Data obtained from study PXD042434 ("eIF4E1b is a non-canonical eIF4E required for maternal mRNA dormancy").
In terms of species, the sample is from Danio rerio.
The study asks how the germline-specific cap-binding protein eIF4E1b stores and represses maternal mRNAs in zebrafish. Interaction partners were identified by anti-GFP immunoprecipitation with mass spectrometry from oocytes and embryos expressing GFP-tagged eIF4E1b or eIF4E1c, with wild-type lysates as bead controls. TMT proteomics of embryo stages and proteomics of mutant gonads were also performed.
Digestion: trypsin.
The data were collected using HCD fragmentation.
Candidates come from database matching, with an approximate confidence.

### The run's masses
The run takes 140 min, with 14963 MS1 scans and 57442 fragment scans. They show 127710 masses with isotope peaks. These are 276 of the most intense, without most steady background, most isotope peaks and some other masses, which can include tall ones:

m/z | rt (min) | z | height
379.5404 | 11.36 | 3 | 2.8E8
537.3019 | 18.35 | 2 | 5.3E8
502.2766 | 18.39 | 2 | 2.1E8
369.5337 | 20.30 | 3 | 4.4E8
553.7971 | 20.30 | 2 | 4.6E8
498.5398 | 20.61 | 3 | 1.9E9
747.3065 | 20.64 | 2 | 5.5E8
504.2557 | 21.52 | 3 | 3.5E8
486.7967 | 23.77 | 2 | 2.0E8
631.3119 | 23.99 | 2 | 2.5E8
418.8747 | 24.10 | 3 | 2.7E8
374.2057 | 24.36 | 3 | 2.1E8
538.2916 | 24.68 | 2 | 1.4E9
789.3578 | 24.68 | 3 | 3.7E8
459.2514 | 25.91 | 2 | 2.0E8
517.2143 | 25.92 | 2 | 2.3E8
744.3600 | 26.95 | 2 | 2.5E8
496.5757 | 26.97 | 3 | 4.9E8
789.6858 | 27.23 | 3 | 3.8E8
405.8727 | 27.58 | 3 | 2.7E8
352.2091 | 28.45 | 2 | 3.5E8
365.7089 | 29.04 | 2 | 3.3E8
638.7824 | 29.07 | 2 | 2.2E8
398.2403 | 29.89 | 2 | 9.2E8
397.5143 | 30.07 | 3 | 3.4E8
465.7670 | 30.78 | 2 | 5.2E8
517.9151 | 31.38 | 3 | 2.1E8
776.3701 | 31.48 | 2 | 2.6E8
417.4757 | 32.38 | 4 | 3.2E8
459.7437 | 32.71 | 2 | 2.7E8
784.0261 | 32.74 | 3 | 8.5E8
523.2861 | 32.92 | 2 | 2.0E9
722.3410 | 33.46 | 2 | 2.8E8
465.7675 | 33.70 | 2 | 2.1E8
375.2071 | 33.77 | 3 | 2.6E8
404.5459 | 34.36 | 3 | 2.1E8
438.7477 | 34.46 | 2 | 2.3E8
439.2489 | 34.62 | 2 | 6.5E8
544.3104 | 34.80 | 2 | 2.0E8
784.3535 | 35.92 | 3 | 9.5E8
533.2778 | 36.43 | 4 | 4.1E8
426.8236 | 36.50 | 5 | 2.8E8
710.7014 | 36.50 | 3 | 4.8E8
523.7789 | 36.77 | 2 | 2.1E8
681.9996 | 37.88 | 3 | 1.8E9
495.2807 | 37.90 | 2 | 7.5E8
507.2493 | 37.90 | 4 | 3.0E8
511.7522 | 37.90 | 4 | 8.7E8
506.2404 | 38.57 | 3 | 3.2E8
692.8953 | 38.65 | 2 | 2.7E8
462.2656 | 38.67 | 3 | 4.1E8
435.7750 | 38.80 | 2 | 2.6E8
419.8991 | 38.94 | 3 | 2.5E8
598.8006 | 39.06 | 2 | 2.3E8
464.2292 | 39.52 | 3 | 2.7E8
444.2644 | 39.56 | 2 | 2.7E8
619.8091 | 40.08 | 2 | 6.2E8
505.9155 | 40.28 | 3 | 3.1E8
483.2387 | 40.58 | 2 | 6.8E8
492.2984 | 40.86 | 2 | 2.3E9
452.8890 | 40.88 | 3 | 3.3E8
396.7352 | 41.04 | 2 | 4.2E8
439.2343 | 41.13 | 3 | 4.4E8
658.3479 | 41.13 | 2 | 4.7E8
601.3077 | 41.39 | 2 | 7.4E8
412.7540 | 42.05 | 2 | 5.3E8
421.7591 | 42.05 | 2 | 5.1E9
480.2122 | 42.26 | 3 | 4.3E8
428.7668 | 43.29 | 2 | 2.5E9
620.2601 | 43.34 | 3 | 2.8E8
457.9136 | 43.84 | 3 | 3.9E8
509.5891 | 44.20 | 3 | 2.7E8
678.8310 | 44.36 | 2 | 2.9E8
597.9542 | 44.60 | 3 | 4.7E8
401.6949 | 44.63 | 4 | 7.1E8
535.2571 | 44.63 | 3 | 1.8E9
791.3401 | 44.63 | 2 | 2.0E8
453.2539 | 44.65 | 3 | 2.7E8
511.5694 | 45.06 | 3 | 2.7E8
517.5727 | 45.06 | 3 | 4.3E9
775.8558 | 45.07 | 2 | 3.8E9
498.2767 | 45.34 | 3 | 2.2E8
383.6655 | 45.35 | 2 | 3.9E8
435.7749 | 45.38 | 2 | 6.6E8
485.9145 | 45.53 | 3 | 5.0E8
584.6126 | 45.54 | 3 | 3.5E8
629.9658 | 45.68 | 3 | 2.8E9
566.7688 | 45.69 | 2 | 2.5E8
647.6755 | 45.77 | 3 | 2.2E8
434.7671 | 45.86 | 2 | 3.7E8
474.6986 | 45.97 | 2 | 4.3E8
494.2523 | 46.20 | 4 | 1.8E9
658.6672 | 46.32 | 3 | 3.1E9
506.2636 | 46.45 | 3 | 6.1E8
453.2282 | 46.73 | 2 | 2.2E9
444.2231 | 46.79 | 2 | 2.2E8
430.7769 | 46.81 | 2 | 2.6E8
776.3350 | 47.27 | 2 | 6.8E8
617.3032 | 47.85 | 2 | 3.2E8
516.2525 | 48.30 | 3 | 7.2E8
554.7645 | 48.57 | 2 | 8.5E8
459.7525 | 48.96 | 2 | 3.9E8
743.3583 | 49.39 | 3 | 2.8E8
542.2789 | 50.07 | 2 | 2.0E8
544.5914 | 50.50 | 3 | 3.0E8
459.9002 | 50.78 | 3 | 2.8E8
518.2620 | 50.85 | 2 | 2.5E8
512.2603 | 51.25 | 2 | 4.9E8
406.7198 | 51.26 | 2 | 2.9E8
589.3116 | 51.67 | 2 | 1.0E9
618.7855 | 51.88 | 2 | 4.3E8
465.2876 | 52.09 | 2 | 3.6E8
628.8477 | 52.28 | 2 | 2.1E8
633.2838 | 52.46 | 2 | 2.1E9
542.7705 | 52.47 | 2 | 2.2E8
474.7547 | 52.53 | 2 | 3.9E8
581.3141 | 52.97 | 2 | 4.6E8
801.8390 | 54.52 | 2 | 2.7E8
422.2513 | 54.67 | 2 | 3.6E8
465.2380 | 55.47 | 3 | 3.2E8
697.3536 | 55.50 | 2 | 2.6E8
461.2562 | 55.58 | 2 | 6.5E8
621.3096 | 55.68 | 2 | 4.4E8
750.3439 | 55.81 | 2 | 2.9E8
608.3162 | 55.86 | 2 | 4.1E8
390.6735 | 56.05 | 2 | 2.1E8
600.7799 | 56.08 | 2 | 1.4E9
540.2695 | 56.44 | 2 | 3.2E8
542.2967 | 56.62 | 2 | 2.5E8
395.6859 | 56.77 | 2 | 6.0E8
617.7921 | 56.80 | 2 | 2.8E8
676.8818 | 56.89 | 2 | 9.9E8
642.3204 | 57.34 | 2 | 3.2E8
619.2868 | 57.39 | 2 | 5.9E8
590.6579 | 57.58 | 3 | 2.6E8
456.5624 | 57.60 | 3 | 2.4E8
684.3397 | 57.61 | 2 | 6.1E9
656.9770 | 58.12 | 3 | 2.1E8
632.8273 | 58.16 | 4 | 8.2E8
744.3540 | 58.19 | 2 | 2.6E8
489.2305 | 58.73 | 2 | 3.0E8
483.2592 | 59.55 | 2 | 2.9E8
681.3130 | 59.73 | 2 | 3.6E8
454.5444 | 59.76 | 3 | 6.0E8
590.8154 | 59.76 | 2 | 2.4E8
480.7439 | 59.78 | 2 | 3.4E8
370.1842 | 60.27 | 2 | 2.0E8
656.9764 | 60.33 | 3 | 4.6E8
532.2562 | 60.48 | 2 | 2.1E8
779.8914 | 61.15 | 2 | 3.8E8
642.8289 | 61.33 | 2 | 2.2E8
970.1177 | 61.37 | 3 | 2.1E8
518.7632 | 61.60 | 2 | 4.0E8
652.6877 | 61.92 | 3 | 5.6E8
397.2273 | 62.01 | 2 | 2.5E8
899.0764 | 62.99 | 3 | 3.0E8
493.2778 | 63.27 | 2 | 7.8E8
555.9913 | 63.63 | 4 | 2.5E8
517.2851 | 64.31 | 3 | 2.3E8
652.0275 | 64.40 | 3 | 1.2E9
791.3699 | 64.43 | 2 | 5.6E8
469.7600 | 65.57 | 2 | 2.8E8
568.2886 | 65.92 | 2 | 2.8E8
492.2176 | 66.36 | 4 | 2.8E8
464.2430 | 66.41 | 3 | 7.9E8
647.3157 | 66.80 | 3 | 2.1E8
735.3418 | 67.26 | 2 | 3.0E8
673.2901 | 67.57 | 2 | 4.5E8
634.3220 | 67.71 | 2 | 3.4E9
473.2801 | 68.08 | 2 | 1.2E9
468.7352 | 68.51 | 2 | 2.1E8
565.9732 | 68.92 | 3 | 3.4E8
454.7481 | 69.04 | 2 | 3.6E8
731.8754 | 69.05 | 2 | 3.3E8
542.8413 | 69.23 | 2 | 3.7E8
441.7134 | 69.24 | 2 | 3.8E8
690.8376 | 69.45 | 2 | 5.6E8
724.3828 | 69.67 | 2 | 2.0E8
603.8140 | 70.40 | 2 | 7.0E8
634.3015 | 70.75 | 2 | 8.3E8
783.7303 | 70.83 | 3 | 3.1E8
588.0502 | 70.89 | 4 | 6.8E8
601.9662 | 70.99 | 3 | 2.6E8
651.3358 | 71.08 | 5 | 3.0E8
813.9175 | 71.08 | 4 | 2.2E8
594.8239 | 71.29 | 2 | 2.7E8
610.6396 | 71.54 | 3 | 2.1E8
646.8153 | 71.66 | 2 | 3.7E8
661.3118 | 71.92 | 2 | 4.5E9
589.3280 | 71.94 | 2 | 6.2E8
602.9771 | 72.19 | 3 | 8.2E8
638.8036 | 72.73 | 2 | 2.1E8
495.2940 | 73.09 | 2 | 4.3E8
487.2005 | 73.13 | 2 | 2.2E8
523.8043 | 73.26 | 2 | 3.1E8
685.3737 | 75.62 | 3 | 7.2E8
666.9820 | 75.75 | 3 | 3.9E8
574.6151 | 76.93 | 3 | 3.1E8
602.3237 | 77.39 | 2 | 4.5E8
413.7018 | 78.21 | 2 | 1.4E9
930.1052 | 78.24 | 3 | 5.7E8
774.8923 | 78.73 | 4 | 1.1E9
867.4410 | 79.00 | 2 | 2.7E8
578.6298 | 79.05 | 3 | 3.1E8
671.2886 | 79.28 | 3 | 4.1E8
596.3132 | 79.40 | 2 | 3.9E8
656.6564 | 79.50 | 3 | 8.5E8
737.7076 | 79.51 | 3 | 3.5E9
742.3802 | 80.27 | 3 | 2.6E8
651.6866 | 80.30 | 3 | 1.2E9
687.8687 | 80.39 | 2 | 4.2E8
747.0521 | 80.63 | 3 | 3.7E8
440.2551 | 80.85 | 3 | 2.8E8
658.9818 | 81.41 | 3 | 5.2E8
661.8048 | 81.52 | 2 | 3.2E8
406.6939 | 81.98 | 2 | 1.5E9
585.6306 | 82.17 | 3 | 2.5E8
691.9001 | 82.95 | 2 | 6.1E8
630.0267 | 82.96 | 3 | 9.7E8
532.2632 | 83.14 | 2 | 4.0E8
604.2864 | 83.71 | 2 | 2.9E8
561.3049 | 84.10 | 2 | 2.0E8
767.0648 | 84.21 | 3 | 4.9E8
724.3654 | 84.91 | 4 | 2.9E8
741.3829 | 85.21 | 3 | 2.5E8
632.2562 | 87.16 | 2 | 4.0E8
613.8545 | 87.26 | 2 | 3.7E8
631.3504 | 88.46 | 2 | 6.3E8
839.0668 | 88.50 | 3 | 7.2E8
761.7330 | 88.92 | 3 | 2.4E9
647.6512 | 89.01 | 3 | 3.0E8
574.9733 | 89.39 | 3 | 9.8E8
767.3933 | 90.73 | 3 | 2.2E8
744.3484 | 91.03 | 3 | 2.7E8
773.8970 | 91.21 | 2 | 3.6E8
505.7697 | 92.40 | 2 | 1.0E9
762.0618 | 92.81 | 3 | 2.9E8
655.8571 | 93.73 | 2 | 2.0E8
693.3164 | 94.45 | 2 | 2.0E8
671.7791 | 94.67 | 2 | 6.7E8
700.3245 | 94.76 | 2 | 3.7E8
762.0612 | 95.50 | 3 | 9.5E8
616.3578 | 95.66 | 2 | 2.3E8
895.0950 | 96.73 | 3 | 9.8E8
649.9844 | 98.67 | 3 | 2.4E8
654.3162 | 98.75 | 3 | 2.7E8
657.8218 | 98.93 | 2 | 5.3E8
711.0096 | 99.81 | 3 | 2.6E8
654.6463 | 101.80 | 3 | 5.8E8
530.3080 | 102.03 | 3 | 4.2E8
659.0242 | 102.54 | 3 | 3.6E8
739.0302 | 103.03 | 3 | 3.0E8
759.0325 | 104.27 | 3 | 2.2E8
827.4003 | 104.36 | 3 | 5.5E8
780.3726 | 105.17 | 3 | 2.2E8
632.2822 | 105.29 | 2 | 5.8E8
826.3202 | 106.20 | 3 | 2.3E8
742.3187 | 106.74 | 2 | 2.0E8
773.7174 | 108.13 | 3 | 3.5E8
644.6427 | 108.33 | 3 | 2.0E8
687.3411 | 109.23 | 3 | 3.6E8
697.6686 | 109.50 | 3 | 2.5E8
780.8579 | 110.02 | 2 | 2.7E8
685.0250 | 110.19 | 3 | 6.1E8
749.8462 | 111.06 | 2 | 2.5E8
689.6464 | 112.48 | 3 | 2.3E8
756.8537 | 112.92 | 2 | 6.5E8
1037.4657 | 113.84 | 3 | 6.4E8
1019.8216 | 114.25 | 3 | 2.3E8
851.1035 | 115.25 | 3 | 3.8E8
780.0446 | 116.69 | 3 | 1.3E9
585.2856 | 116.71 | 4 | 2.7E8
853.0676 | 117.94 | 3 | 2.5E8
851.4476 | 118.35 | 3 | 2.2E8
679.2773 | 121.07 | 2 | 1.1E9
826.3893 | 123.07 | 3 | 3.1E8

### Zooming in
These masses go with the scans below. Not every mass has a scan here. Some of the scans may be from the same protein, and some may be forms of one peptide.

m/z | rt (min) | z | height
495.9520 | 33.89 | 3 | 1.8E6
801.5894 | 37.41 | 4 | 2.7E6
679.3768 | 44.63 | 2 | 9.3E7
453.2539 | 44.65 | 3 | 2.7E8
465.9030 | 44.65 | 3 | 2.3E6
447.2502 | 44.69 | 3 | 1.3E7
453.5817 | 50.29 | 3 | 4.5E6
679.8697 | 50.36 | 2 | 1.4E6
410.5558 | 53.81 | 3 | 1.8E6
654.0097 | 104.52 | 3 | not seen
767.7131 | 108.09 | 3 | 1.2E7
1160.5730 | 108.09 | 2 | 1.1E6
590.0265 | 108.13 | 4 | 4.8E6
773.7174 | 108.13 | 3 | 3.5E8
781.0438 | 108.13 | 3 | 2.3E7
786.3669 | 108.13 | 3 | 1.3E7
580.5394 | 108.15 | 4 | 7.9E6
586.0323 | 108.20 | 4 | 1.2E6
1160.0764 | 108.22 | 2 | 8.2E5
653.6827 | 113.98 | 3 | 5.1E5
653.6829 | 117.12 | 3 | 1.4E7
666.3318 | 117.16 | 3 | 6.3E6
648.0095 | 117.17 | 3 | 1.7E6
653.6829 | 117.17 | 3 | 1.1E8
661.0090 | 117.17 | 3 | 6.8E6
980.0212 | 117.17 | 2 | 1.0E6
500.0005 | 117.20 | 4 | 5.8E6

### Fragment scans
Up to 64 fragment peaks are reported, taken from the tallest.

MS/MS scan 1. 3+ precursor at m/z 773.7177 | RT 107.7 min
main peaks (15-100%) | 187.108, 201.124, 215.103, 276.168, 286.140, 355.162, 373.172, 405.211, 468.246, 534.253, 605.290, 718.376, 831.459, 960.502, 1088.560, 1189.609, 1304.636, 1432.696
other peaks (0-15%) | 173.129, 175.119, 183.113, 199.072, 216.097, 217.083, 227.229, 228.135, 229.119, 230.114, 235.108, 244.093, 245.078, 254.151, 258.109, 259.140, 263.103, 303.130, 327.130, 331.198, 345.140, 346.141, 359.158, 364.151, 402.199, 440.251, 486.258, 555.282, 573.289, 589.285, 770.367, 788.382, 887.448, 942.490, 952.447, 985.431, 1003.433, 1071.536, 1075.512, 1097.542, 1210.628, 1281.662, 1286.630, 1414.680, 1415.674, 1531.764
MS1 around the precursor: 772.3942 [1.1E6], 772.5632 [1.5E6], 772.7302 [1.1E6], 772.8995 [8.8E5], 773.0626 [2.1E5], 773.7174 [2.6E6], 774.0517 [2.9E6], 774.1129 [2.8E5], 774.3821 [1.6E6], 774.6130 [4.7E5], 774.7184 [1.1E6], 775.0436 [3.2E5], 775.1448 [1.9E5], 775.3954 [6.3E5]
Best candidate: DVASLSSQVQDTQELLAEETR
Match probability: 0.99
Protein: Myosin-11a isoform X1 (myh11a, A0A8M9QFE6)
Ions assigned: int(SL-CO) = 173.129, y1 = 175.119, int(SL-H2O) = 183.113, a2 = 187.108, int(DT-H2O) = 199.072, int(SL) = 201.124, b2 = 215.103, int(SQ) = 216.097, int(DT) = 217.083, int(QV) = 228.135, int(TQ) = 230.114, int(QD) = 244.093, int(QE) = 258.109, y2-NH3 = 259.140, y2 = 276.168, b3 = 286.140, int(SSQ) = 303.130, int(QDT-H2O) = 327.130, int(QDT) = 345.140, b4-H2O = 355.162, int(TQE) = 359.158, b4 = 373.172, int(SSQV) = 402.199, y3 = 405.211, b5-H2O = 468.246, b5 = 486.258, y4 = 534.253, b6-H2O = 555.282, b6 = 573.289, y5 = 605.290, y6 = 718.376, b8-H2O = 770.367, b8 = 788.382, y7 = 831.459, b9 = 887.448, y8-H2O = 942.490, y8 = 960.502, y9-NH3 = 1071.536, y9 = 1088.560, y10 = 1189.609, y11-H2O = 1286.630, y11 = 1304.636, y12-H2O = 1414.680, y12-NH3 = 1415.674, y12 = 1432.696, y13 = 1531.764

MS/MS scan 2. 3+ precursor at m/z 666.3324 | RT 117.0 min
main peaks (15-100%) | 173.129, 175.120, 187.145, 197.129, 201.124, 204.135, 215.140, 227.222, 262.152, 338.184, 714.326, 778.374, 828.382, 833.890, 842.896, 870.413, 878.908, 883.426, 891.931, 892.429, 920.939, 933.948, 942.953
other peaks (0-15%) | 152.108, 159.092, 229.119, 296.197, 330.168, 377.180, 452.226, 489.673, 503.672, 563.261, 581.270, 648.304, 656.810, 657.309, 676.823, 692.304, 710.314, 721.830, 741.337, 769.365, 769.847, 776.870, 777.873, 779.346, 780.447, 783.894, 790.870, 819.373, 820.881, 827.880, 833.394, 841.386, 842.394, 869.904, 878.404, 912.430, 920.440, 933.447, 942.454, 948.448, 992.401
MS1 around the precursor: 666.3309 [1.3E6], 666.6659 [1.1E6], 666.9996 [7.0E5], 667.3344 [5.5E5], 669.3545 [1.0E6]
Best candidate: ITVELESVTNLLNEAEGK + a calcium ion in place of two protons (+37.947 Da) (site open)
Match probability: 0.30
Protein: Myosin-11a isoform X1 (myh11a, A0A8M9QFE6), if the peptide is right
Ions assigned: a2 = 187.145, b2-H2O = 197.129, y2 = 204.135, b2 = 215.140, b3-H2O = 296.197, int(TVE) = 330.168, y14-NH3++ = 769.365, y14++ = 777.873, y15-H2O++ = 833.394, y15++ = 842.394, y16++ = 891.931, y17-H2O++ = 933.447, y17-NH3++ = 933.948, y17++ = 942.454

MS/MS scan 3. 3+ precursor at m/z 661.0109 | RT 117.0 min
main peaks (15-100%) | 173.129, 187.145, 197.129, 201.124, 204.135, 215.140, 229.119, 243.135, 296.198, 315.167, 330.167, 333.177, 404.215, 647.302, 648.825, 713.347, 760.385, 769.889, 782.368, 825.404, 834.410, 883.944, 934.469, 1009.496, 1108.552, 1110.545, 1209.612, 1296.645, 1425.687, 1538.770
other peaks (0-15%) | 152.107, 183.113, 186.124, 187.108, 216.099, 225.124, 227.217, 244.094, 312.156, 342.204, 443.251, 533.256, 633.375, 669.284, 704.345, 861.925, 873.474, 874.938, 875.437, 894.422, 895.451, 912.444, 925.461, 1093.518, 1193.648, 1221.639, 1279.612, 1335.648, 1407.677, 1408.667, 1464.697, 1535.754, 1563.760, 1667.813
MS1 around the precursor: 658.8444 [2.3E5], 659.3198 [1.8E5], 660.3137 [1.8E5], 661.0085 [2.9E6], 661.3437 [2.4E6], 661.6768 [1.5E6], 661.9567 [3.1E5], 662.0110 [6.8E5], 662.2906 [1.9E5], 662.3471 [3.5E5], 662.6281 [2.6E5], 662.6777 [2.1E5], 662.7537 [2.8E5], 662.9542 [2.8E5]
Best candidate: none found

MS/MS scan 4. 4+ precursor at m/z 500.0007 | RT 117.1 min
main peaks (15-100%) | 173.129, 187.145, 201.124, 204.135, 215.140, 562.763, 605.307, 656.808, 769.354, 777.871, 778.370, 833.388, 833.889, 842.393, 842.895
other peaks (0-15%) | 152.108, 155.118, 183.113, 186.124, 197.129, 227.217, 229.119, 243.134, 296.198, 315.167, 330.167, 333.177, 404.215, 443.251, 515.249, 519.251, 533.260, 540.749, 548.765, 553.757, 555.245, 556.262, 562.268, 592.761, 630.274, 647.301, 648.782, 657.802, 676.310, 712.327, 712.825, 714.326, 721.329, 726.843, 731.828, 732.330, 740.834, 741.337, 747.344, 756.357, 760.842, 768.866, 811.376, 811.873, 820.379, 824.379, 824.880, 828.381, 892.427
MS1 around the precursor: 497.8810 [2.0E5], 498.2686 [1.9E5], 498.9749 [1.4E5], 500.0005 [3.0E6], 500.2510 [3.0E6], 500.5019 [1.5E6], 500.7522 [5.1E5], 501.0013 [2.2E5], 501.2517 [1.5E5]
Best candidate: ITVELESVTNLLNEAEGK with a calcium ion in place of two protons (+37.947 Da); the site is not settled
Match probability: 0.90
Protein: Myosin-11a isoform X1 (myh11a, A0A8M9QFE6)
Ions assigned: y2-H2O = 186.124, a2 = 187.145, b2-H2O = 197.129, y2 = 204.135, b2 = 215.140, b3-H2O = 296.198, y3-H2O = 315.167, int(TVE) = 330.167, y3 = 333.177, y4 = 404.215, b4 = 443.251, y5-H2O = 515.249, y5 = 533.260, y6-NH3 = 630.274, y6 = 647.301, y13-H2O++ = 712.327, y13-H2O++ 13C = 712.825, y13++ = 721.329, y14-H2O++ = 768.866, y14-NH3++ = 769.354, y14++ = 777.871, y14++ 13C = 778.370, y15-H2O++ = 833.388, y15-H2O++ 13C = 833.889, y15++ = 842.393, y15++ 13C = 842.895

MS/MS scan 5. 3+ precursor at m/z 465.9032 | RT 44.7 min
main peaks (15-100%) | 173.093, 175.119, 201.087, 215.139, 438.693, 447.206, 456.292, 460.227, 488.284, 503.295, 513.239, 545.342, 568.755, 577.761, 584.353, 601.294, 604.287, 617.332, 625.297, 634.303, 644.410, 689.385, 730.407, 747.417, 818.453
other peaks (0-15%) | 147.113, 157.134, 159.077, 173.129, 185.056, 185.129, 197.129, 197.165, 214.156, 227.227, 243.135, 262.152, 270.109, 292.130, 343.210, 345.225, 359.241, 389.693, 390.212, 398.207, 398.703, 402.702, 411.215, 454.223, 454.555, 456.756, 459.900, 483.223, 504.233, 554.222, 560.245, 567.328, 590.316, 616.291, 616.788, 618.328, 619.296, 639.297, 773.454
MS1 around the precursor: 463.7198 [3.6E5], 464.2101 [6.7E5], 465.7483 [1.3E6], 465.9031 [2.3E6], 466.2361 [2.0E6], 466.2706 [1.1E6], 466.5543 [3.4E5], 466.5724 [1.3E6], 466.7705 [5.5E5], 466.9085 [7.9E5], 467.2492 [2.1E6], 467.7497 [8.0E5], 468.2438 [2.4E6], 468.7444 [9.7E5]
Best candidate: no confident match

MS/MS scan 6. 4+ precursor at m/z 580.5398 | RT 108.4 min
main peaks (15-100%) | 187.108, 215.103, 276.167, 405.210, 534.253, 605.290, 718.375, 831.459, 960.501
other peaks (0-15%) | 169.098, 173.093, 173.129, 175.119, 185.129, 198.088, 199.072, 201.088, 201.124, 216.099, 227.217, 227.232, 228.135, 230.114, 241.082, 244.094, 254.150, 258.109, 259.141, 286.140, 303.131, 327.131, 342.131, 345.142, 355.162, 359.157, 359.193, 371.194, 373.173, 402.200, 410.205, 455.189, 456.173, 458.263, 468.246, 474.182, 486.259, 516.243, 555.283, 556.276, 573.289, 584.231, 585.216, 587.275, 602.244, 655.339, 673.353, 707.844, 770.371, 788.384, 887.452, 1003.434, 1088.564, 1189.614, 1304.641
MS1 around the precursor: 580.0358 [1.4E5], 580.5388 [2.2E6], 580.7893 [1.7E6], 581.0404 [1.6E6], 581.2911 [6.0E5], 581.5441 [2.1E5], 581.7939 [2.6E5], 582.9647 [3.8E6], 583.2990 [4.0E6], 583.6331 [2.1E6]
Same neutral mass as scan 1, in a different charge state. The peaks in common include scan 1's y4, y5, y6, y7, y8, y9, y10 and y11.
Best candidate: DVASLSSQVQDTQELLAEETR
Match probability: 0.99
Protein: Myosin-11a isoform X1 (myh11a, A0A8M9QFE6)
Ions assigned: int(AE-CO) = 173.093, int(SL-CO) = 173.129, y1 = 175.119, int(LA) = 185.129, a2 = 187.108, int(SQ-H2O) = 198.088, int(AE) = 201.088, int(SL) = 201.124, b2 = 215.103, int(SQ) = 216.099, int(QV) = 228.135, int(TQ) = 230.114, int(QD) = 244.094, int(QE) = 258.109, y2-NH3 = 259.141, y2 = 276.167, b3 = 286.140, int(SSQ) = 303.131, int(QDT-H2O) = 327.131, int(QDT) = 345.142, b4-H2O = 355.162, int(TQE) = 359.157, int(ASLS) = 359.193, int(QEL) = 371.194, b4 = 373.173, int(SSQV) = 402.200, y3 = 405.210, a5 = 458.263, b5-H2O = 468.246, int(DTQE) = 474.182, b5 = 486.259, y4-H2O = 516.243, y4 = 534.253, b6-H2O = 555.283, b6 = 573.289, y5-H2O = 587.275, y5 = 605.290, y12-H2O++ = 707.844, y6 = 718.375, b8-H2O = 770.371, b8 = 788.384, y7 = 831.459, b9 = 887.452, y8 = 960.501, y9 = 1088.564, y10 = 1189.614, y11 = 1304.641

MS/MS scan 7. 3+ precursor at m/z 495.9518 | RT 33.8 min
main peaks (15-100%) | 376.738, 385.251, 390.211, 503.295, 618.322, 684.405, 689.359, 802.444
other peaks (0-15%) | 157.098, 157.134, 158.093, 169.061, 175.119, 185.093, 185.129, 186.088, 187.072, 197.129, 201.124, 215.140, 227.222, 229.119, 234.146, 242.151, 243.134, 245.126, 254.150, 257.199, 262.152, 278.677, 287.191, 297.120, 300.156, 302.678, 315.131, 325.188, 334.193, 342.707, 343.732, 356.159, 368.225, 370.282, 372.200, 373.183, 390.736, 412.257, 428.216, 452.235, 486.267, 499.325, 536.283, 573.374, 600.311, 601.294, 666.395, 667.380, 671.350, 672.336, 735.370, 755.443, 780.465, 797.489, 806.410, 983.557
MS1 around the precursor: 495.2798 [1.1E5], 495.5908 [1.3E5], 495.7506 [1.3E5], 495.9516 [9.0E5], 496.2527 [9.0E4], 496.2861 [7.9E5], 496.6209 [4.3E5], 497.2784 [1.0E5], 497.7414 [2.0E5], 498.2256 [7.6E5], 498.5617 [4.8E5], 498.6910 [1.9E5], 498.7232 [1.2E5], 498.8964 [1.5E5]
Best candidate: KKLEGQLADLQSR
Match probability: 0.99
Protein: Myosin-11a isoform X1 (myh11a, A0A8M9QFE6)
Ions assigned: int(LA-CO) = 157.134, y1-NH3 = 158.093, int(EG-H2O) = 169.061, y1 = 175.119, int(LA) = 185.129, int(GQ) = 186.088, int(EG) = 187.072, int(DL-CO) = 201.124, int(LE-CO) = 215.140, int(DL) = 229.119, int(QL) = 242.151, int(LE) = 243.134, y2-NH3 = 245.126, b2 = 257.199, y2 = 262.152, b5++ = 278.677, int(EGQ-H2O) = 297.120, int(LEG) = 300.156, int(EGQ) = 315.131, b6-NH3++ = 334.193, b6++ = 342.707, b3 = 370.282, y3-H2O = 372.200, y3-NH3 = 373.183, y3 = 390.211, b7-NH3++ = 390.736, int(LEGQ) = 428.216, y4-NH3 = 486.267, b4 = 499.325, y4 = 503.295, y5-H2O = 600.311, y5-NH3 = 601.294, y5 = 618.322, b6-H2O = 666.395, b6-NH3 = 667.380, y6-H2O = 671.350, y6-NH3 = 672.336, b6 = 684.405, y6 = 689.359, b7-NH3 = 780.465, b7 = 797.489, y7 = 802.444, b9 = 983.557

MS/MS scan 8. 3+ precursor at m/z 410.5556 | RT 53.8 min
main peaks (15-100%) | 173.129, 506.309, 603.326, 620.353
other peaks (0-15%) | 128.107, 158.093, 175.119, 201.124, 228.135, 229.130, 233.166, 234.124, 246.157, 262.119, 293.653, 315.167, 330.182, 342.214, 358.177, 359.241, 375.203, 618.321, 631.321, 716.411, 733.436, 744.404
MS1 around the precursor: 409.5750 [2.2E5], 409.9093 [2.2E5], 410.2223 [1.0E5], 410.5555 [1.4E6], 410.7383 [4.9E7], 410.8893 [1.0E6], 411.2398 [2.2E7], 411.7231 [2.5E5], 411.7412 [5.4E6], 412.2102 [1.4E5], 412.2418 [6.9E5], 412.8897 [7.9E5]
Best candidate: LSNLQDEALAR
Match probability: 0.85
Ions assigned: y1-NH3 = 158.093, a2 = 173.129, y1 = 175.119, b2 = 201.124, int(NL) = 228.135, y2-NH3 = 229.130, y2 = 246.157, b3 = 315.167, y3-NH3 = 342.214, y3 = 359.241

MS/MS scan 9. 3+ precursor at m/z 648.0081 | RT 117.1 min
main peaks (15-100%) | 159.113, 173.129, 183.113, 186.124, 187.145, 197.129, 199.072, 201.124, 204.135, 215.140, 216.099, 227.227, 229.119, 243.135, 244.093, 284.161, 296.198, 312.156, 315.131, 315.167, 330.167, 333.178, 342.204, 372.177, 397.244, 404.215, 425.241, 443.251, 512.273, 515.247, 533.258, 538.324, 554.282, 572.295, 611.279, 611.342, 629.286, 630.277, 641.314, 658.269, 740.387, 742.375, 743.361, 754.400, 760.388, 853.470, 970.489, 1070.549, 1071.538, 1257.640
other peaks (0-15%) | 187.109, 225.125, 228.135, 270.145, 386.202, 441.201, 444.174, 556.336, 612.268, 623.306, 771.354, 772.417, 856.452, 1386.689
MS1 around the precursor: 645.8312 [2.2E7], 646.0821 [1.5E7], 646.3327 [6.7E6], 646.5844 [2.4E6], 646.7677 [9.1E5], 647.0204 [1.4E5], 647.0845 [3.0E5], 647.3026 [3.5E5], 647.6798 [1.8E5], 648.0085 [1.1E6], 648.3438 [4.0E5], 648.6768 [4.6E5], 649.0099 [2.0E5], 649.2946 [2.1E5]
Relative to scan 4, this peptide measures about 54.97 Da lighter. Recurring here: scan 4's b2, b4, y2, y3, y4 and y5.
Best candidate: ITVELESVTNLLN(-nh3)EAEGK
Match probability: 0.75
Protein: Myosin-11a isoform X1 (myh11a, A0A8M9QFE6), if the peptide is right
Ions assigned: int(TV-CO) = 173.129, int(TV-H2O) = 183.113, y2-H2O = 186.124, y2-NH3 = 187.109, a2 = 187.145, b2-H2O = 197.129, int(TV) = 201.124, y2 = 204.135, b2 = 215.140, int(TN) = 216.099, int(EL-H2O) = 225.125, int(NL) = 228.135, int(VE) = 229.119, int(EL) = 243.135, b3-H2O = 296.198, int(TVE-H2O) = 312.156, y3-H2O = 315.167, int(TVE) = 330.167, y3 = 333.178, int(VEL) = 342.204, int(ELE) = 372.177, y4-H2O = 386.202, y4 = 404.215, b4-H2O = 425.241, b4 = 443.251, y5-H2O = 515.247, y5 = 533.258, b5-H2O = 538.324, b5 = 556.336, y6-H2O = 612.268, y6 = 630.277, y7 = 743.361, b7-H2O = 754.400, b7 = 772.417, b8-H2O = 853.470, y8 = 856.452, y9 = 970.489, y10 = 1071.538, y12 = 1257.640, y13 = 1386.689

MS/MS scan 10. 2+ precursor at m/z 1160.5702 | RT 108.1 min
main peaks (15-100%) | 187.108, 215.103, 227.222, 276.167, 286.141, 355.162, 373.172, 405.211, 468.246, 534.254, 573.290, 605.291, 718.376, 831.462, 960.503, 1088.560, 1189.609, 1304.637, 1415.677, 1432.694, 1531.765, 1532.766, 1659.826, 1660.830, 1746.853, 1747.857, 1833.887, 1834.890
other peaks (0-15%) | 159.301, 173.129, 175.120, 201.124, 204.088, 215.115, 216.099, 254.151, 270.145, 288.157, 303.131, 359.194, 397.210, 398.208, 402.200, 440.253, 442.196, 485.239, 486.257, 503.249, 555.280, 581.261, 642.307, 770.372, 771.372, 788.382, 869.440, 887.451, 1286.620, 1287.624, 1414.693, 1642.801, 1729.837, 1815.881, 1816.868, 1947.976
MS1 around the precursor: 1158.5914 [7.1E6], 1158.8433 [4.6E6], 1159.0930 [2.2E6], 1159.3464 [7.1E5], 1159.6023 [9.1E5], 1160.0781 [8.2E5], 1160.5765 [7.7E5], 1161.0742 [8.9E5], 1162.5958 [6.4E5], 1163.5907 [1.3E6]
Best candidate: DVASLSSQVQDTQELLAEETR via the M+1 peak
Match probability: 0.99
Protein: Myosin-11a isoform X1 (myh11a, A0A8M9QFE6)
Ions assigned: int(SL-CO) = 173.129, y1 = 175.120, a2 = 187.108, int(SL) = 201.124, b2 = 215.103, int(SQ) = 216.099, int(SLS-H2O) = 270.145, y2 = 276.167, b3 = 286.141, int(SLS) = 288.157, int(SSQ) = 303.131, b4-H2O = 355.162, int(ASLS) = 359.194, b4 = 373.172, int(SSQV) = 402.200, y3 = 405.211, b5-H2O = 468.246, b5 = 486.257, y4 = 534.254, b6-H2O = 555.280, b6 = 573.290, y5 = 605.291, b7-H2O = 642.307, y6 = 718.376, b8-H2O = 770.372, b8-H2O 13C = 771.372, b8 = 788.382, y7 = 831.462, b9-H2O = 869.440, b9 = 887.451, y8 = 960.503, y9 = 1088.560, y10 = 1189.609, y11-H2O = 1286.620, y11-H2O 13C = 1287.624, y11 = 1304.637, y12-H2O = 1414.693, y12-NH3 = 1415.677, y12 = 1432.694, y13 = 1531.765, y13 13C = 1532.766, y14-NH3 = 1642.801, y14 = 1659.826, y14 13C = 1660.830, y15-NH3 = 1729.837, y15 = 1746.853, y15 13C = 1747.857, y16-H2O = 1815.881, y16-NH3 = 1816.868, y16 = 1833.887, y16 13C = 1834.890

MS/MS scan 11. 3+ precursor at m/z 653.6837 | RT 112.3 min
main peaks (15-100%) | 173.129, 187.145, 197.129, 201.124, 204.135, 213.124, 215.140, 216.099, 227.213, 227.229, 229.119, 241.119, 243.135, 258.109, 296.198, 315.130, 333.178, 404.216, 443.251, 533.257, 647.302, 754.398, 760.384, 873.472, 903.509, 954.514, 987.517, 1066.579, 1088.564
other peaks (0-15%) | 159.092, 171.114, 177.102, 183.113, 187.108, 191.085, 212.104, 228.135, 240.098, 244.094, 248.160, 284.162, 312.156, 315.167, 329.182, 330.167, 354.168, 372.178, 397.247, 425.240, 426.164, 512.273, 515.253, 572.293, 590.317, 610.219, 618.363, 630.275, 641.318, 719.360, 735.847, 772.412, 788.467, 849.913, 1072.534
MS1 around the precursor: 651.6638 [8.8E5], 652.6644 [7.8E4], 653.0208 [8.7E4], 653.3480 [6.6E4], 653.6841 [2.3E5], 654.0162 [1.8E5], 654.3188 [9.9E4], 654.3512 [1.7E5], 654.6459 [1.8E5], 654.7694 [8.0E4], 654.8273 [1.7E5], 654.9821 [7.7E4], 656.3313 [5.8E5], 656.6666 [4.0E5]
Against scan 4, this peptide measures about 37.94 Da lighter. Shared peaks include scan 4's b2, b4, y2, y3, y4, y5 and y6.
Best candidate: ITVELESVTNLLNEAEGK
Match probability: 0.99
Protein: Myosin-11a isoform X1 (myh11a, A0A8M9QFE6)
Ions assigned: int(TV-CO) = 173.129, int(TV-H2O) = 183.113, y2-NH3 = 187.108, a2 = 187.145, b2-H2O = 197.129, int(TV) = 201.124, y2 = 204.135, b2 = 215.140, int(TN) = 216.099, int(NL) = 228.135, int(VE) = 229.119, int(AEG-H2O) = 240.098, int(EL) = 243.135, int(NE) = 244.094, int(AEG) = 258.109, b3-H2O = 296.198, int(TVE-H2O) = 312.156, int(NEA) = 315.130, y3-H2O = 315.167, int(TNL) = 329.182, int(TVE) = 330.167, y3 = 333.178, int(ELE-H2O) = 354.168, int(ELE) = 372.178, y4 = 404.216, b4-H2O = 425.240, b4 = 443.251, y5-H2O = 515.253, y5 = 533.257, y6-NH3 = 630.275, y6 = 647.302, b7-H2O = 754.398, y7 = 760.384, b7 = 772.412, y8 = 873.472, b9-H2O = 954.514, y9 = 987.517, y10 = 1088.564

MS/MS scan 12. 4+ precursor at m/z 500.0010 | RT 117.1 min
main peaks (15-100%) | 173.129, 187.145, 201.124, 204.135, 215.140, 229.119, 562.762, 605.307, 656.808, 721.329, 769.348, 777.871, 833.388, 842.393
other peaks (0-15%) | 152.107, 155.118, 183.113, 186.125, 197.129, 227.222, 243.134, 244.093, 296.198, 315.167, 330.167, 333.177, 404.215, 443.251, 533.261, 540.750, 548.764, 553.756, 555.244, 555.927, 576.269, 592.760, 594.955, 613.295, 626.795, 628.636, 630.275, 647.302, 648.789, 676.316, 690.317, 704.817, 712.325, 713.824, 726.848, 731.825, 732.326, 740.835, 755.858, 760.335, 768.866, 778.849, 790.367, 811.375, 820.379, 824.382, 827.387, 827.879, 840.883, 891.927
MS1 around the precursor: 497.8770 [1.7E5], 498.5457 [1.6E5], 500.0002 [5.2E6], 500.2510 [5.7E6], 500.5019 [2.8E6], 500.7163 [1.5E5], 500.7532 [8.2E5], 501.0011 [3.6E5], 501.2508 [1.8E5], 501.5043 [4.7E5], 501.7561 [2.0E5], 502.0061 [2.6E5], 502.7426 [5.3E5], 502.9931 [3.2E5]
Same neutral mass and time as scan 4, whose y2, y3, y4, y5, y6, y13++, y14++ and y15++ are here too. So it is probably the same peptide, although on its own this scan gives no match.
Best candidate: unidentified

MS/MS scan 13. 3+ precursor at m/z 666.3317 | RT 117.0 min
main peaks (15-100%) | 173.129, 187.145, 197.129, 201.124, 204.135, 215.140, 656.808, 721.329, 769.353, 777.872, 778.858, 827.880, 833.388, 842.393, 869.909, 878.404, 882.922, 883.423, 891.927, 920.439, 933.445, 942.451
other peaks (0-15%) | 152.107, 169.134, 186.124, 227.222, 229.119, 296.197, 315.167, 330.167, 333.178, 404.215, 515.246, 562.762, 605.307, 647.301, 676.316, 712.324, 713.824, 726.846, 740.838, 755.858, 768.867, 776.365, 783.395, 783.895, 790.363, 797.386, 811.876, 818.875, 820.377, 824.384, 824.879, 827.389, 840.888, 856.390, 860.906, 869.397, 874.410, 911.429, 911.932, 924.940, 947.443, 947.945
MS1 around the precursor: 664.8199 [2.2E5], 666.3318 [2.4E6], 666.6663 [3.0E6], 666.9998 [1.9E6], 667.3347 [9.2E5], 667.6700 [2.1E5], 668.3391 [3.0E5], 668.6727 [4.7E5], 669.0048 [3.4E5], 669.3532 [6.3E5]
Same neutral mass and time as scan 4, whose b2, y2, y3, y4, y6, y13++, y14++ and y15++ recur. So it is probably the same peptide, although on its own this scan gives no match.
Best candidate: none found

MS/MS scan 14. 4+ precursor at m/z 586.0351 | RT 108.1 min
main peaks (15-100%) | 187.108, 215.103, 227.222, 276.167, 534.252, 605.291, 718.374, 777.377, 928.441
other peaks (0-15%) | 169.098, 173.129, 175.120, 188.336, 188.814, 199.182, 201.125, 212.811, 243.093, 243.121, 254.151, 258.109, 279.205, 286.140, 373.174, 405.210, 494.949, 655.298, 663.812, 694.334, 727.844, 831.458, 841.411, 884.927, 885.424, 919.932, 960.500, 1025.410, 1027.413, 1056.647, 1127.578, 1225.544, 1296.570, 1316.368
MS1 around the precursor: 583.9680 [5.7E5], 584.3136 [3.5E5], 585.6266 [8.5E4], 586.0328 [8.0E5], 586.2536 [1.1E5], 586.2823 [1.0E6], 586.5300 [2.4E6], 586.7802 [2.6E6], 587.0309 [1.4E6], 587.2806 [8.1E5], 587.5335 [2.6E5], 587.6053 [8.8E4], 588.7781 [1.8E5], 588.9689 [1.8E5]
Against scan 1, this peptide measures about 21.98 Da heavier. Shared peaks include that scan's y1, y2, y3, y4, y5, y6, y7 and y8.
Best candidate: DVASLSSQVQDTQELLAEETR with a sodium ion in place of a proton (+21.982 Da) (unlocalised)
Match probability: 0.90
Protein: Myosin-11a isoform X1 (myh11a, A0A8M9QFE6)
Ions assigned: int(SL-CO) = 173.129, y1 = 175.120, a2 = 187.108, int(SL) = 201.125, b2 = 215.103, int(QE) = 258.109, y2 = 276.167, b3 = 286.140, b4 = 373.174, y3 = 405.210, y4 = 534.252, y5 = 605.291, y11-NH3++ = 655.298, y11++ = 663.812, y6 = 718.374, y12++ = 727.844, y13++ = 777.377, y7 = 831.458, y14++ = 841.411, y15++ = 884.927, y15++ 13C = 885.424, y16-NH3++ = 919.932, y16++ = 928.441, y8 = 960.500

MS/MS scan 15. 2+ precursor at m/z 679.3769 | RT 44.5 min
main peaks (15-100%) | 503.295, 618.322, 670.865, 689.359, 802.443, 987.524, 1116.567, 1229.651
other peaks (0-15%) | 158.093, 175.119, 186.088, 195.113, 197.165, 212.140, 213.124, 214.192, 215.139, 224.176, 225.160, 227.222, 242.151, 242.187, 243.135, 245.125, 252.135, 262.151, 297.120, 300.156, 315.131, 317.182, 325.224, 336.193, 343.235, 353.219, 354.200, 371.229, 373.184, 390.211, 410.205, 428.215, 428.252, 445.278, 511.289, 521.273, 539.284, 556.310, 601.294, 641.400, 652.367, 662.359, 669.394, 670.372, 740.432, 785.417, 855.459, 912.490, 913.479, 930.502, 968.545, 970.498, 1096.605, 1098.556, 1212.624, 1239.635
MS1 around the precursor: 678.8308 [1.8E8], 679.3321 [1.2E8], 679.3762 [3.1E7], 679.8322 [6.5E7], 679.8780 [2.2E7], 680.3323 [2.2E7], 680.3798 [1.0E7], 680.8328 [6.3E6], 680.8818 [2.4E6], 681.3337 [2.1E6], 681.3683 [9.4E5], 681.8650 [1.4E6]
Relative to scan 7, this peptide measures about 128.09 Da lighter. The peaks in common include scan 7's y1, y2, y3, y4, y5, y6 and y7. Shifted by that mass: scan 7's b3 to 242.187 (b2 here), b4 to 371.229 (b3 here), b6 to 556.310 (b5 here), b7 to 669.394 (b6 here), b9 to 855.459 (b8 here).
Best candidate: KLEGQLADLQSR
Match probability: 0.99
Protein: Myosin-11a isoform X1 (myh11a, A0A8M9QFE6)
Ions assigned: y1-NH3 = 158.093, y1 = 175.119, int(GQ) = 186.088, a2 = 214.192, int(LE-CO) = 215.139, b2-H2O = 224.176, b2-NH3 = 225.160, int(QL) = 242.151, b2 = 242.187, int(LE) = 243.135, y2-NH3 = 245.125, y2 = 262.151, int(EGQ-H2O) = 297.120, int(LEG) = 300.156, int(EGQ) = 315.131, a3 = 343.235, b3-H2O = 353.219, b3-NH3 = 354.200, b3 = 371.229, y3-NH3 = 373.184, y3 = 390.211, int(LEGQ) = 428.215, b4 = 428.252, y4 = 503.295, b5-NH3 = 539.284, b5 = 556.310, y5-NH3 = 601.294, y5 = 618.322, a6 = 641.400, b6-NH3 = 652.367, b6 = 669.394, prec-H2O++ = 670.372, prec-NH3++ = 670.865, y6 = 689.359, b7 = 740.432, y7-NH3 = 785.417, y7 = 802.443, b8 = 855.459, y8-H2O = 912.490, y8-NH3 = 913.479, y8 = 930.502, b9 = 968.545, y9-NH3 = 970.498, y9 = 987.524, b10 = 1096.605, y10-H2O = 1098.556, y10 = 1116.567, y11-NH3 = 1212.624, y11 = 1229.651

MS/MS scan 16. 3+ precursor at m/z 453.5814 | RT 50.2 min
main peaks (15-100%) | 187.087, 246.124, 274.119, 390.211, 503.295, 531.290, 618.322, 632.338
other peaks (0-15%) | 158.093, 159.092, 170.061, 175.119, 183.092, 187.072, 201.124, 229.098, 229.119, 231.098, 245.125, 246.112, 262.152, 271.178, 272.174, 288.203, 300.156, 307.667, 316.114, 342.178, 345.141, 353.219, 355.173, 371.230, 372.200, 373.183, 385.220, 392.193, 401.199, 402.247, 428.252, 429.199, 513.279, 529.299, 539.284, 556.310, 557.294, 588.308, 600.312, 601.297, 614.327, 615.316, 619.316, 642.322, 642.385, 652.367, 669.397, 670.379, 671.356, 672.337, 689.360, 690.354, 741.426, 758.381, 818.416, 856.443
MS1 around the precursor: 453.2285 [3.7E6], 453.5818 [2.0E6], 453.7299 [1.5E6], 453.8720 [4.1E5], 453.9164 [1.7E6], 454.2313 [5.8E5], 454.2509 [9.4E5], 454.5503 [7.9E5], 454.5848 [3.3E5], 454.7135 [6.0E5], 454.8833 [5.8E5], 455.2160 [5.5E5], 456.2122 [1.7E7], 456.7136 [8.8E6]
Compared with scan 15, the neutral mass is about 0.98 Da heavier. The peaks in common include scan 15's b3, b4, y1, y2, y3, y4, y5 and y6. Moved by the same mass: that scan's b5 to 557.294, b6 to 670.379, b8 to 856.443.
Best candidate: KLEGQ(deam)LADLQSR
Match probability: 0.98
Protein: Myosin-11a isoform X1 (myh11a, A0A8M9QFE6)
Ions assigned: y1-NH3 = 158.093, y1 = 175.119, y2-NH3 = 245.125, y2 = 262.152, int(LEG) = 300.156, int(EGQ(deam)) = 316.114, b3-H2O = 353.219, b3 = 371.230, y3-H2O = 372.200, y3-NH3 = 373.183, y3 = 390.211, b4 = 428.252, int(LEGQ(deam)) = 429.199, y4 = 503.295, a5 = 529.299, b5-H2O = 539.284, b5 = 557.294, y5-H2O = 600.312, y5-NH3 = 601.297, y5 = 618.322, a6 = 642.385, b6-H2O = 652.367, b6 = 670.379, y6-H2O = 671.356, y6-NH3 = 672.337, y6 = 689.360, b8 = 856.443

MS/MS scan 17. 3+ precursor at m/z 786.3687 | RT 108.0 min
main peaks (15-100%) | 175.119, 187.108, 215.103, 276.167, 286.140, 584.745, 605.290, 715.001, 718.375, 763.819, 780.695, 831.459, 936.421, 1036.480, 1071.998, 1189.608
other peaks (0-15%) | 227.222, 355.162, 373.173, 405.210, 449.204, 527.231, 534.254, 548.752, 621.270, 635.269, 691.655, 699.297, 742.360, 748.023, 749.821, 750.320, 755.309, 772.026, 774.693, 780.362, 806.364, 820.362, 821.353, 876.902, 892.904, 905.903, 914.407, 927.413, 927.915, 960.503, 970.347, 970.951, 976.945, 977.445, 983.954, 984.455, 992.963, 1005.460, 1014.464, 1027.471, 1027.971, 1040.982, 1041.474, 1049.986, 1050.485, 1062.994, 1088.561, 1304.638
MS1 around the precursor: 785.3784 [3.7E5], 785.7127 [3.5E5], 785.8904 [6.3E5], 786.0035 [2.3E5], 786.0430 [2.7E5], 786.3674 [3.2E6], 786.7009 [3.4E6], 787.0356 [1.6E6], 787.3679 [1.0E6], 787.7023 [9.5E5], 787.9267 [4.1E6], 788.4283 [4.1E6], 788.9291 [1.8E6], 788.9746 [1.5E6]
Against scan 1, this peptide measures about 37.95 Da heavier. Recurring here: that scan's y3, y4, y5, y6, y7, y8, y9 and y10.
Best candidate: DVASLSSQVQDTQELLAEETR + a potassium ion in place of a proton (+37.956 Da) (site open)
Match probability: 0.90
Protein: Myosin-11a isoform X1 (myh11a, A0A8M9QFE6)
Ions assigned: y1 = 175.119, a2 = 187.108, b2 = 215.103, y2 = 276.167, b3 = 286.140, b4-H2O = 355.162, b4 = 373.173, y3 = 405.210, y4 = 534.254, y5 = 605.290, y19+++ = 715.001, y6 = 718.375, y20+++ = 748.023, prec-H2O+++ = 780.362, prec-NH3+++ = 780.695, y7 = 831.459, y15++ = 892.904, y16-H2O++ = 927.413, y16-NH3++ = 927.915, y16++ = 936.421, y8 = 960.503, y17-H2O++ = 983.954, y17-NH3++ = 984.455, y17++ = 992.963, y18-H2O++ = 1027.471, y18-NH3++ = 1027.971, y18++ = 1036.480, y19-H2O++ = 1062.994, y19++ = 1071.998, y9 = 1088.561, y10 = 1189.608

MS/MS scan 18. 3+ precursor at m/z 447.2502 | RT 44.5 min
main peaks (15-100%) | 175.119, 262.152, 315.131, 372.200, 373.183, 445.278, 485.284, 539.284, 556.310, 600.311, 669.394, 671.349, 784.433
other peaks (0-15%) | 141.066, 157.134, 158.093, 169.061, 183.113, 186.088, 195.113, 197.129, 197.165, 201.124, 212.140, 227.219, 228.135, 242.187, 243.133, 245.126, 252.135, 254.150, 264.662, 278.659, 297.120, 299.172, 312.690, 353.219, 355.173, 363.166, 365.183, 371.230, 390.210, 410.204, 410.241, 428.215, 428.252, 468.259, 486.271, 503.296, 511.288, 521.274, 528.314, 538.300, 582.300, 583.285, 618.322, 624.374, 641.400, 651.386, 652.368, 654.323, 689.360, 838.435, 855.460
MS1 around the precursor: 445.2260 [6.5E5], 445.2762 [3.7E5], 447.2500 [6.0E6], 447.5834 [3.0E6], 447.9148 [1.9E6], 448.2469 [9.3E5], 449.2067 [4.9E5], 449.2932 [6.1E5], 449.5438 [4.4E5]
Best candidate: not identified

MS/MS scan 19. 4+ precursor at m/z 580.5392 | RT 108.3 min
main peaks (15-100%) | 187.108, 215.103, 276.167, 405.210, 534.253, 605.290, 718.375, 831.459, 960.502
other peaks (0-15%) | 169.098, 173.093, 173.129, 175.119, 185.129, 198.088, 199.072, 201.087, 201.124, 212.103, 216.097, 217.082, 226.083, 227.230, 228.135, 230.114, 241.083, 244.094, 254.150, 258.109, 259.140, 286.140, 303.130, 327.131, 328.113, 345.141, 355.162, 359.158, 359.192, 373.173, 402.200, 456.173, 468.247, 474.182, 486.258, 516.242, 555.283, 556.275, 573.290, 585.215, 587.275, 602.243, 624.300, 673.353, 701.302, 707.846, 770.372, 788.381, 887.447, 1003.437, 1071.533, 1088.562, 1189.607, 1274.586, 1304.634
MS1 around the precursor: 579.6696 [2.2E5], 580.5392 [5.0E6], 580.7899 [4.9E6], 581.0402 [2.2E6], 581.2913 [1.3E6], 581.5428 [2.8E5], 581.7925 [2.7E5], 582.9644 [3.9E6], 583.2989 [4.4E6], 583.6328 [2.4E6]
Same precursor as scan 6 and at about the same time. Shared peaks include scan 6's y4, y5, y6, y7, y8, y9, y10 and y11.
Best candidate: DVASLSSQVQDTQELLAEETR
Match probability: 0.99
Protein: Myosin-11a isoform X1 (myh11a, A0A8M9QFE6)
Ions assigned: int(AE-CO) = 173.093, int(SL-CO) = 173.129, y1 = 175.119, int(LA) = 185.129, a2 = 187.108, int(SQ-H2O) = 198.088, int(DT-H2O) = 199.072, int(AE) = 201.087, int(SL) = 201.124, int(TQ-H2O) = 212.103, b2 = 215.103, int(SQ) = 216.097, int(DT) = 217.082, int(QV) = 228.135, int(TQ) = 230.114, int(QD) = 244.094, int(QE) = 258.109, y2-NH3 = 259.140, y2 = 276.167, b3 = 286.140, int(SSQ) = 303.130, int(QDT-H2O) = 327.131, int(QDT) = 345.141, b4-H2O = 355.162, int(TQE) = 359.158, int(ASLS) = 359.192, b4 = 373.173, int(SSQV) = 402.200, y3 = 405.210, b5-H2O = 468.247, int(DTQE) = 474.182, b5 = 486.258, y4-H2O = 516.242, y4 = 534.253, b6-H2O = 555.283, b6 = 573.290, y5-H2O = 587.275, y5 = 605.290, y12-H2O++ = 707.846, y6 = 718.375, b8-H2O = 770.372, b8 = 788.381, y7 = 831.459, b9 = 887.447, y8 = 960.502, y9-NH3 = 1071.533, y9 = 1088.562, y10 = 1189.607, y11 = 1304.634

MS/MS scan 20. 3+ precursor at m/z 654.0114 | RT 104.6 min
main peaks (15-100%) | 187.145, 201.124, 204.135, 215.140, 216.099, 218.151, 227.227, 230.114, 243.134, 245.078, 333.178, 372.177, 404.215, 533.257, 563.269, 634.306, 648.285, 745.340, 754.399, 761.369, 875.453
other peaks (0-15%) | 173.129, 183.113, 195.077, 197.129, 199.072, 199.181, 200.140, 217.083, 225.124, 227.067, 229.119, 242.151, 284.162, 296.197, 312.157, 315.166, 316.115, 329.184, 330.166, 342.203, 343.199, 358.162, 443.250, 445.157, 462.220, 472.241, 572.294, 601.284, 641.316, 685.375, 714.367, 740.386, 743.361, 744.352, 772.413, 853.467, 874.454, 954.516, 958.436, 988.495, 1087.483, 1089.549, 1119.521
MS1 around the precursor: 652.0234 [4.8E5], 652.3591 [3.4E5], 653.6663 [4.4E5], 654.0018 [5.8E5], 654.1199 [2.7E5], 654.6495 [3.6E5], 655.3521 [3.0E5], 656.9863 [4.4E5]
Against scan 11, the neutral mass is about 0.98 Da heavier. The peaks in common include that scan's b2, b4, b7, y2, y3, y4 and y5. Moved by the same mass: that scan's y6 to 648.285, y7 to 761.369, y8 to 874.454, y9 to 988.495, y10 to 1089.549.
Best candidate: ITVELESVTNLLN(deam)EAEGK
Match probability: 0.99
Protein: Myosin-11a isoform X1 (myh11a, A0A8M9QFE6)
Ions assigned: int(TV-CO) = 173.129, int(TV-H2O) = 183.113, a2 = 187.145, b2-H2O = 197.129, int(ES-H2O) = 199.072, int(TV) = 201.124, y2 = 204.135, b2 = 215.140, int(TN) = 216.099, int(ES) = 217.083, int(EL-H2O) = 225.124, int(N(deam)E-H2O) = 227.067, int(VE) = 229.119, int(EL) = 243.134, int(N(deam)E) = 245.078, b3-H2O = 296.197, int(TVE-H2O) = 312.157, y3-H2O = 315.166, int(N(deam)EA) = 316.115, int(TNL) = 329.184, int(TVE) = 330.166, y3 = 333.178, int(VEL) = 342.203, int(LN(deam)E) = 358.162, int(ELE) = 372.177, y4 = 404.215, b4 = 443.250, int(N(deam)EAE) = 445.157, y5 = 533.257, y6 = 648.285, b6 = 685.375, y7-H2O = 743.361, b7-H2O = 754.399, y7 = 761.369, b7 = 772.413, b8-H2O = 853.467, y8 = 874.454, b9-H2O = 954.516, y9 = 988.495, y10 = 1089.549

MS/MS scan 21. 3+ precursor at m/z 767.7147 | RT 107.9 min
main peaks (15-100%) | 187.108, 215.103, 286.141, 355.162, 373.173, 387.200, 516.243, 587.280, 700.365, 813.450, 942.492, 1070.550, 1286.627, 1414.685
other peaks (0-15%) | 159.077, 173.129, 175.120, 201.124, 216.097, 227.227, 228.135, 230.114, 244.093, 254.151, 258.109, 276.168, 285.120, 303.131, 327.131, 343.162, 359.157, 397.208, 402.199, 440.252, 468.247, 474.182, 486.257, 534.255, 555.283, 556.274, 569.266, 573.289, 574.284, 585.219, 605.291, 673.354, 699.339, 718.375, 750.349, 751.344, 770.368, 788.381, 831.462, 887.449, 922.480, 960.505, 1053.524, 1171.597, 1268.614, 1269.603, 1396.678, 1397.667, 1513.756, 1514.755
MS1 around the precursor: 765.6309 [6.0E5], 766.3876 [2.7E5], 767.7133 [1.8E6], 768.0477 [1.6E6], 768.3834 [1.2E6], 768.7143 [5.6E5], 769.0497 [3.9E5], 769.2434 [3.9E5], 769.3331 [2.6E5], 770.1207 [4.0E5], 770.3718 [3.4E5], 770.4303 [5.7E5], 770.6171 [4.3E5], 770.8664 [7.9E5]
Best candidate: no reliable match

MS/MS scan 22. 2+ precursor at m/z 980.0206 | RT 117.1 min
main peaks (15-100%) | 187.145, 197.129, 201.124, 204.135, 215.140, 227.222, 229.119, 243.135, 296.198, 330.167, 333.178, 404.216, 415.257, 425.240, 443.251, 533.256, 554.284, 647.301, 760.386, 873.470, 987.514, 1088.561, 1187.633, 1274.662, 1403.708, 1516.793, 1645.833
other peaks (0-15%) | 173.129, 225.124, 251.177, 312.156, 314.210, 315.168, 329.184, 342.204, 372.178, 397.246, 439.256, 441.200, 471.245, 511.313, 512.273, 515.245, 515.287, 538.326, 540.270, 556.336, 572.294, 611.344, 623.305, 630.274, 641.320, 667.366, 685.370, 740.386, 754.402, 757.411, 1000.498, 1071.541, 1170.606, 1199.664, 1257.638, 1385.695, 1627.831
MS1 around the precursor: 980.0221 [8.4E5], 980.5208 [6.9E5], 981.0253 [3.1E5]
Same neutral mass as scan 11, in a different charge state, but 5 min later. Shared peaks include that scan's y3, y4, y5, y6, y7, y8, y9 and y10.
Best candidate: ITVELESVTNLLNEAEGK
Match probability: 0.99
Protein: Myosin-11a isoform X1 (myh11a, A0A8M9QFE6)
Ions assigned: int(TV-CO) = 173.129, a2 = 187.145, b2-H2O = 197.129, int(TV) = 201.124, y2 = 204.135, b2 = 215.140, int(EL-H2O) = 225.124, int(VE) = 229.119, int(EL) = 243.135, b3-H2O = 296.198, int(TVE-H2O) = 312.156, b3 = 314.210, y3-H2O = 315.168, int(TNL) = 329.184, int(TVE) = 330.167, y3 = 333.178, int(VEL) = 342.204, int(ELE) = 372.178, y4 = 404.216, a4 = 415.257, b4-H2O = 425.240, b4 = 443.251, int(VELE) = 471.245, y5-H2O = 515.245, y5 = 533.256, b5-H2O = 538.326, b5 = 556.336, y6-NH3 = 630.274, y6 = 647.301, b6-H2O = 667.366, b7-H2O = 754.402, y7 = 760.386, y8 = 873.470, y9 = 987.514, y10-NH3 = 1071.541, y10 = 1088.561, y11-NH3 = 1170.606, y11 = 1187.633, b11 = 1199.664, y12-NH3 = 1257.638, y12 = 1274.662, y13-H2O = 1385.695, y13 = 1403.708, y14 = 1516.793, y15-H2O = 1627.831, y15 = 1645.833

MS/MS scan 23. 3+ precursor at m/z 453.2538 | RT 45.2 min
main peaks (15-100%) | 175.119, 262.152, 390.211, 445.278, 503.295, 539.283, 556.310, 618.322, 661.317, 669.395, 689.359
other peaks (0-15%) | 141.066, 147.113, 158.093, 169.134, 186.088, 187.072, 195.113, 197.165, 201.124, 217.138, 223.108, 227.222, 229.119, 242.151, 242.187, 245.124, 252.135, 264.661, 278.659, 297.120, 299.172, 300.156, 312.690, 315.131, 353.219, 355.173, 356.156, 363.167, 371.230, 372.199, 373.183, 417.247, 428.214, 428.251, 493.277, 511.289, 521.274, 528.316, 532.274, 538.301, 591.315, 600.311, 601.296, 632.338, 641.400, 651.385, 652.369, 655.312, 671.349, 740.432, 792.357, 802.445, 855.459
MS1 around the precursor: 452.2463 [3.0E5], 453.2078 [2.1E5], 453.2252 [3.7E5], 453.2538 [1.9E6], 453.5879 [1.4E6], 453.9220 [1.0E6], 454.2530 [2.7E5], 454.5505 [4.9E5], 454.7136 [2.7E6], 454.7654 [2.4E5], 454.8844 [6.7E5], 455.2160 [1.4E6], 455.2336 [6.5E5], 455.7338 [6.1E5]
Same neutral mass as scan 15, at another charge. Shared peaks include scan 15's b8, y1, y2, y3, y4, y5, y6 and y7.
Best candidate: KLEGQLADLQSR
Match probability: 0.99
Protein: Myosin-11a isoform X1 (myh11a, A0A8M9QFE6)
Ions assigned: y1-NH3 = 158.093, y1 = 175.119, int(GQ) = 186.088, int(EG) = 187.072, int(DL-CO) = 201.124, int(DL) = 229.119, int(QL) = 242.151, b2 = 242.187, y2-NH3 = 245.124, y2 = 262.152, b5++ = 278.659, int(EGQ-H2O) = 297.120, int(GQL) = 299.172, int(LEG) = 300.156, int(EGQ) = 315.131, b3-H2O = 353.219, b3 = 371.230, y3-H2O = 372.199, y3-NH3 = 373.183, y3 = 390.211, int(LEGQ) = 428.214, b4 = 428.251, y4 = 503.295, a5 = 528.316, b5-H2O = 538.301, b5-NH3 = 539.283, b5 = 556.310, y5-H2O = 600.311, y5-NH3 = 601.296, y5 = 618.322, a6 = 641.400, b6-H2O = 651.385, b6-NH3 = 652.369, b6 = 669.395, y6-H2O = 671.349, y6 = 689.359, b7 = 740.432, y7 = 802.445, b8 = 855.459

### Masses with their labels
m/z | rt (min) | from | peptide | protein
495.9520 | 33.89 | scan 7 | KKLEGQLADLQSR | myh11a
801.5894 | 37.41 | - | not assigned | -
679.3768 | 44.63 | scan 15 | KLEGQLADLQSR | myh11a
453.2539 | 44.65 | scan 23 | KLEGQLADLQSR | myh11a
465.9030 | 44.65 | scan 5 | not assigned | -
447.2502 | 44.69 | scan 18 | not assigned | -
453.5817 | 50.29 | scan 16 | KLEGQ(deam)LADLQSR | myh11a
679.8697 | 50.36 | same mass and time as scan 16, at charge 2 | KLEGQ(deam)LADLQSR | myh11a
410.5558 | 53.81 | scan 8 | LSNLQDEALAR | -
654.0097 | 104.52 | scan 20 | ITVELESVTNLLN(deam)EAEGK | myh11a
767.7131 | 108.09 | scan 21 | not assigned | -
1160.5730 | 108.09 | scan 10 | DVASLSSQVQDTQELLAEETR via the M+1 peak | myh11a
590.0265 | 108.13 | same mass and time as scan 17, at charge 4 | DVASLSSQVQDTQELLAEETR with a potassium ion in place of a proton (+37.956 Da) (unlocalised) | myh11a
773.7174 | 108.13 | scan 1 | DVASLSSQVQDTQELLAEETR | myh11a
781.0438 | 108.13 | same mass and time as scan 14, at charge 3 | DVASLSSQVQDTQELLAEETR with a sodium ion in place of a proton (+21.982 Da) (unlocalised) | myh11a
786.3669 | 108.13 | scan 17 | DVASLSSQVQDTQELLAEETR, carrying a potassium ion in place of a proton (+37.956 Da) at an undetermined site | myh11a
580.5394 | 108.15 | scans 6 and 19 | DVASLSSQVQDTQELLAEETR | myh11a
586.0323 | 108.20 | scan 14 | DVASLSSQVQDTQELLAEETR plus a sodium ion in place of a proton (+21.982 Da), site not determined | myh11a
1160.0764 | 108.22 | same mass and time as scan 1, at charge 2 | DVASLSSQVQDTQELLAEETR | myh11a
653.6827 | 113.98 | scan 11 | ITVELESVTNLLNEAEGK | myh11a
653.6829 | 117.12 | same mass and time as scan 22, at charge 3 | ITVELESVTNLLNEAEGK | myh11a
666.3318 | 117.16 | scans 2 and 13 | ITVELESVTNLLNEAEGK and a calcium ion in place of two protons (+37.947 Da), position not fixed by the fragments (only a guess) | myh11a, if the peptide is right
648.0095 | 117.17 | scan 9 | ITVELESVTNLLN(-nh3)EAEGK (uncertain) | myh11a, if the peptide is right
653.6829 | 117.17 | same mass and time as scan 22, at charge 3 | ITVELESVTNLLNEAEGK | myh11a
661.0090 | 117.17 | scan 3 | not assigned | -
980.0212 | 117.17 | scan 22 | ITVELESVTNLLNEAEGK | myh11a
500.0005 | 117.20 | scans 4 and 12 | ITVELESVTNLLNEAEGK with a calcium ion in place of two protons (+37.947 Da); the site is not settled | myh11a

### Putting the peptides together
- Scans 1, 4, 6, 7, 10, 11, 14, 15, 16, 17, 19, 20, 22 and 23: 4 peptides of Myosin-11a isoform X1 (myh11a, A0A8M9QFE6). These scans cover residues 1262-1274, 1292-1309 and 1316-1336 of its 1983 residues. Scans 2 and 9 may belong here too.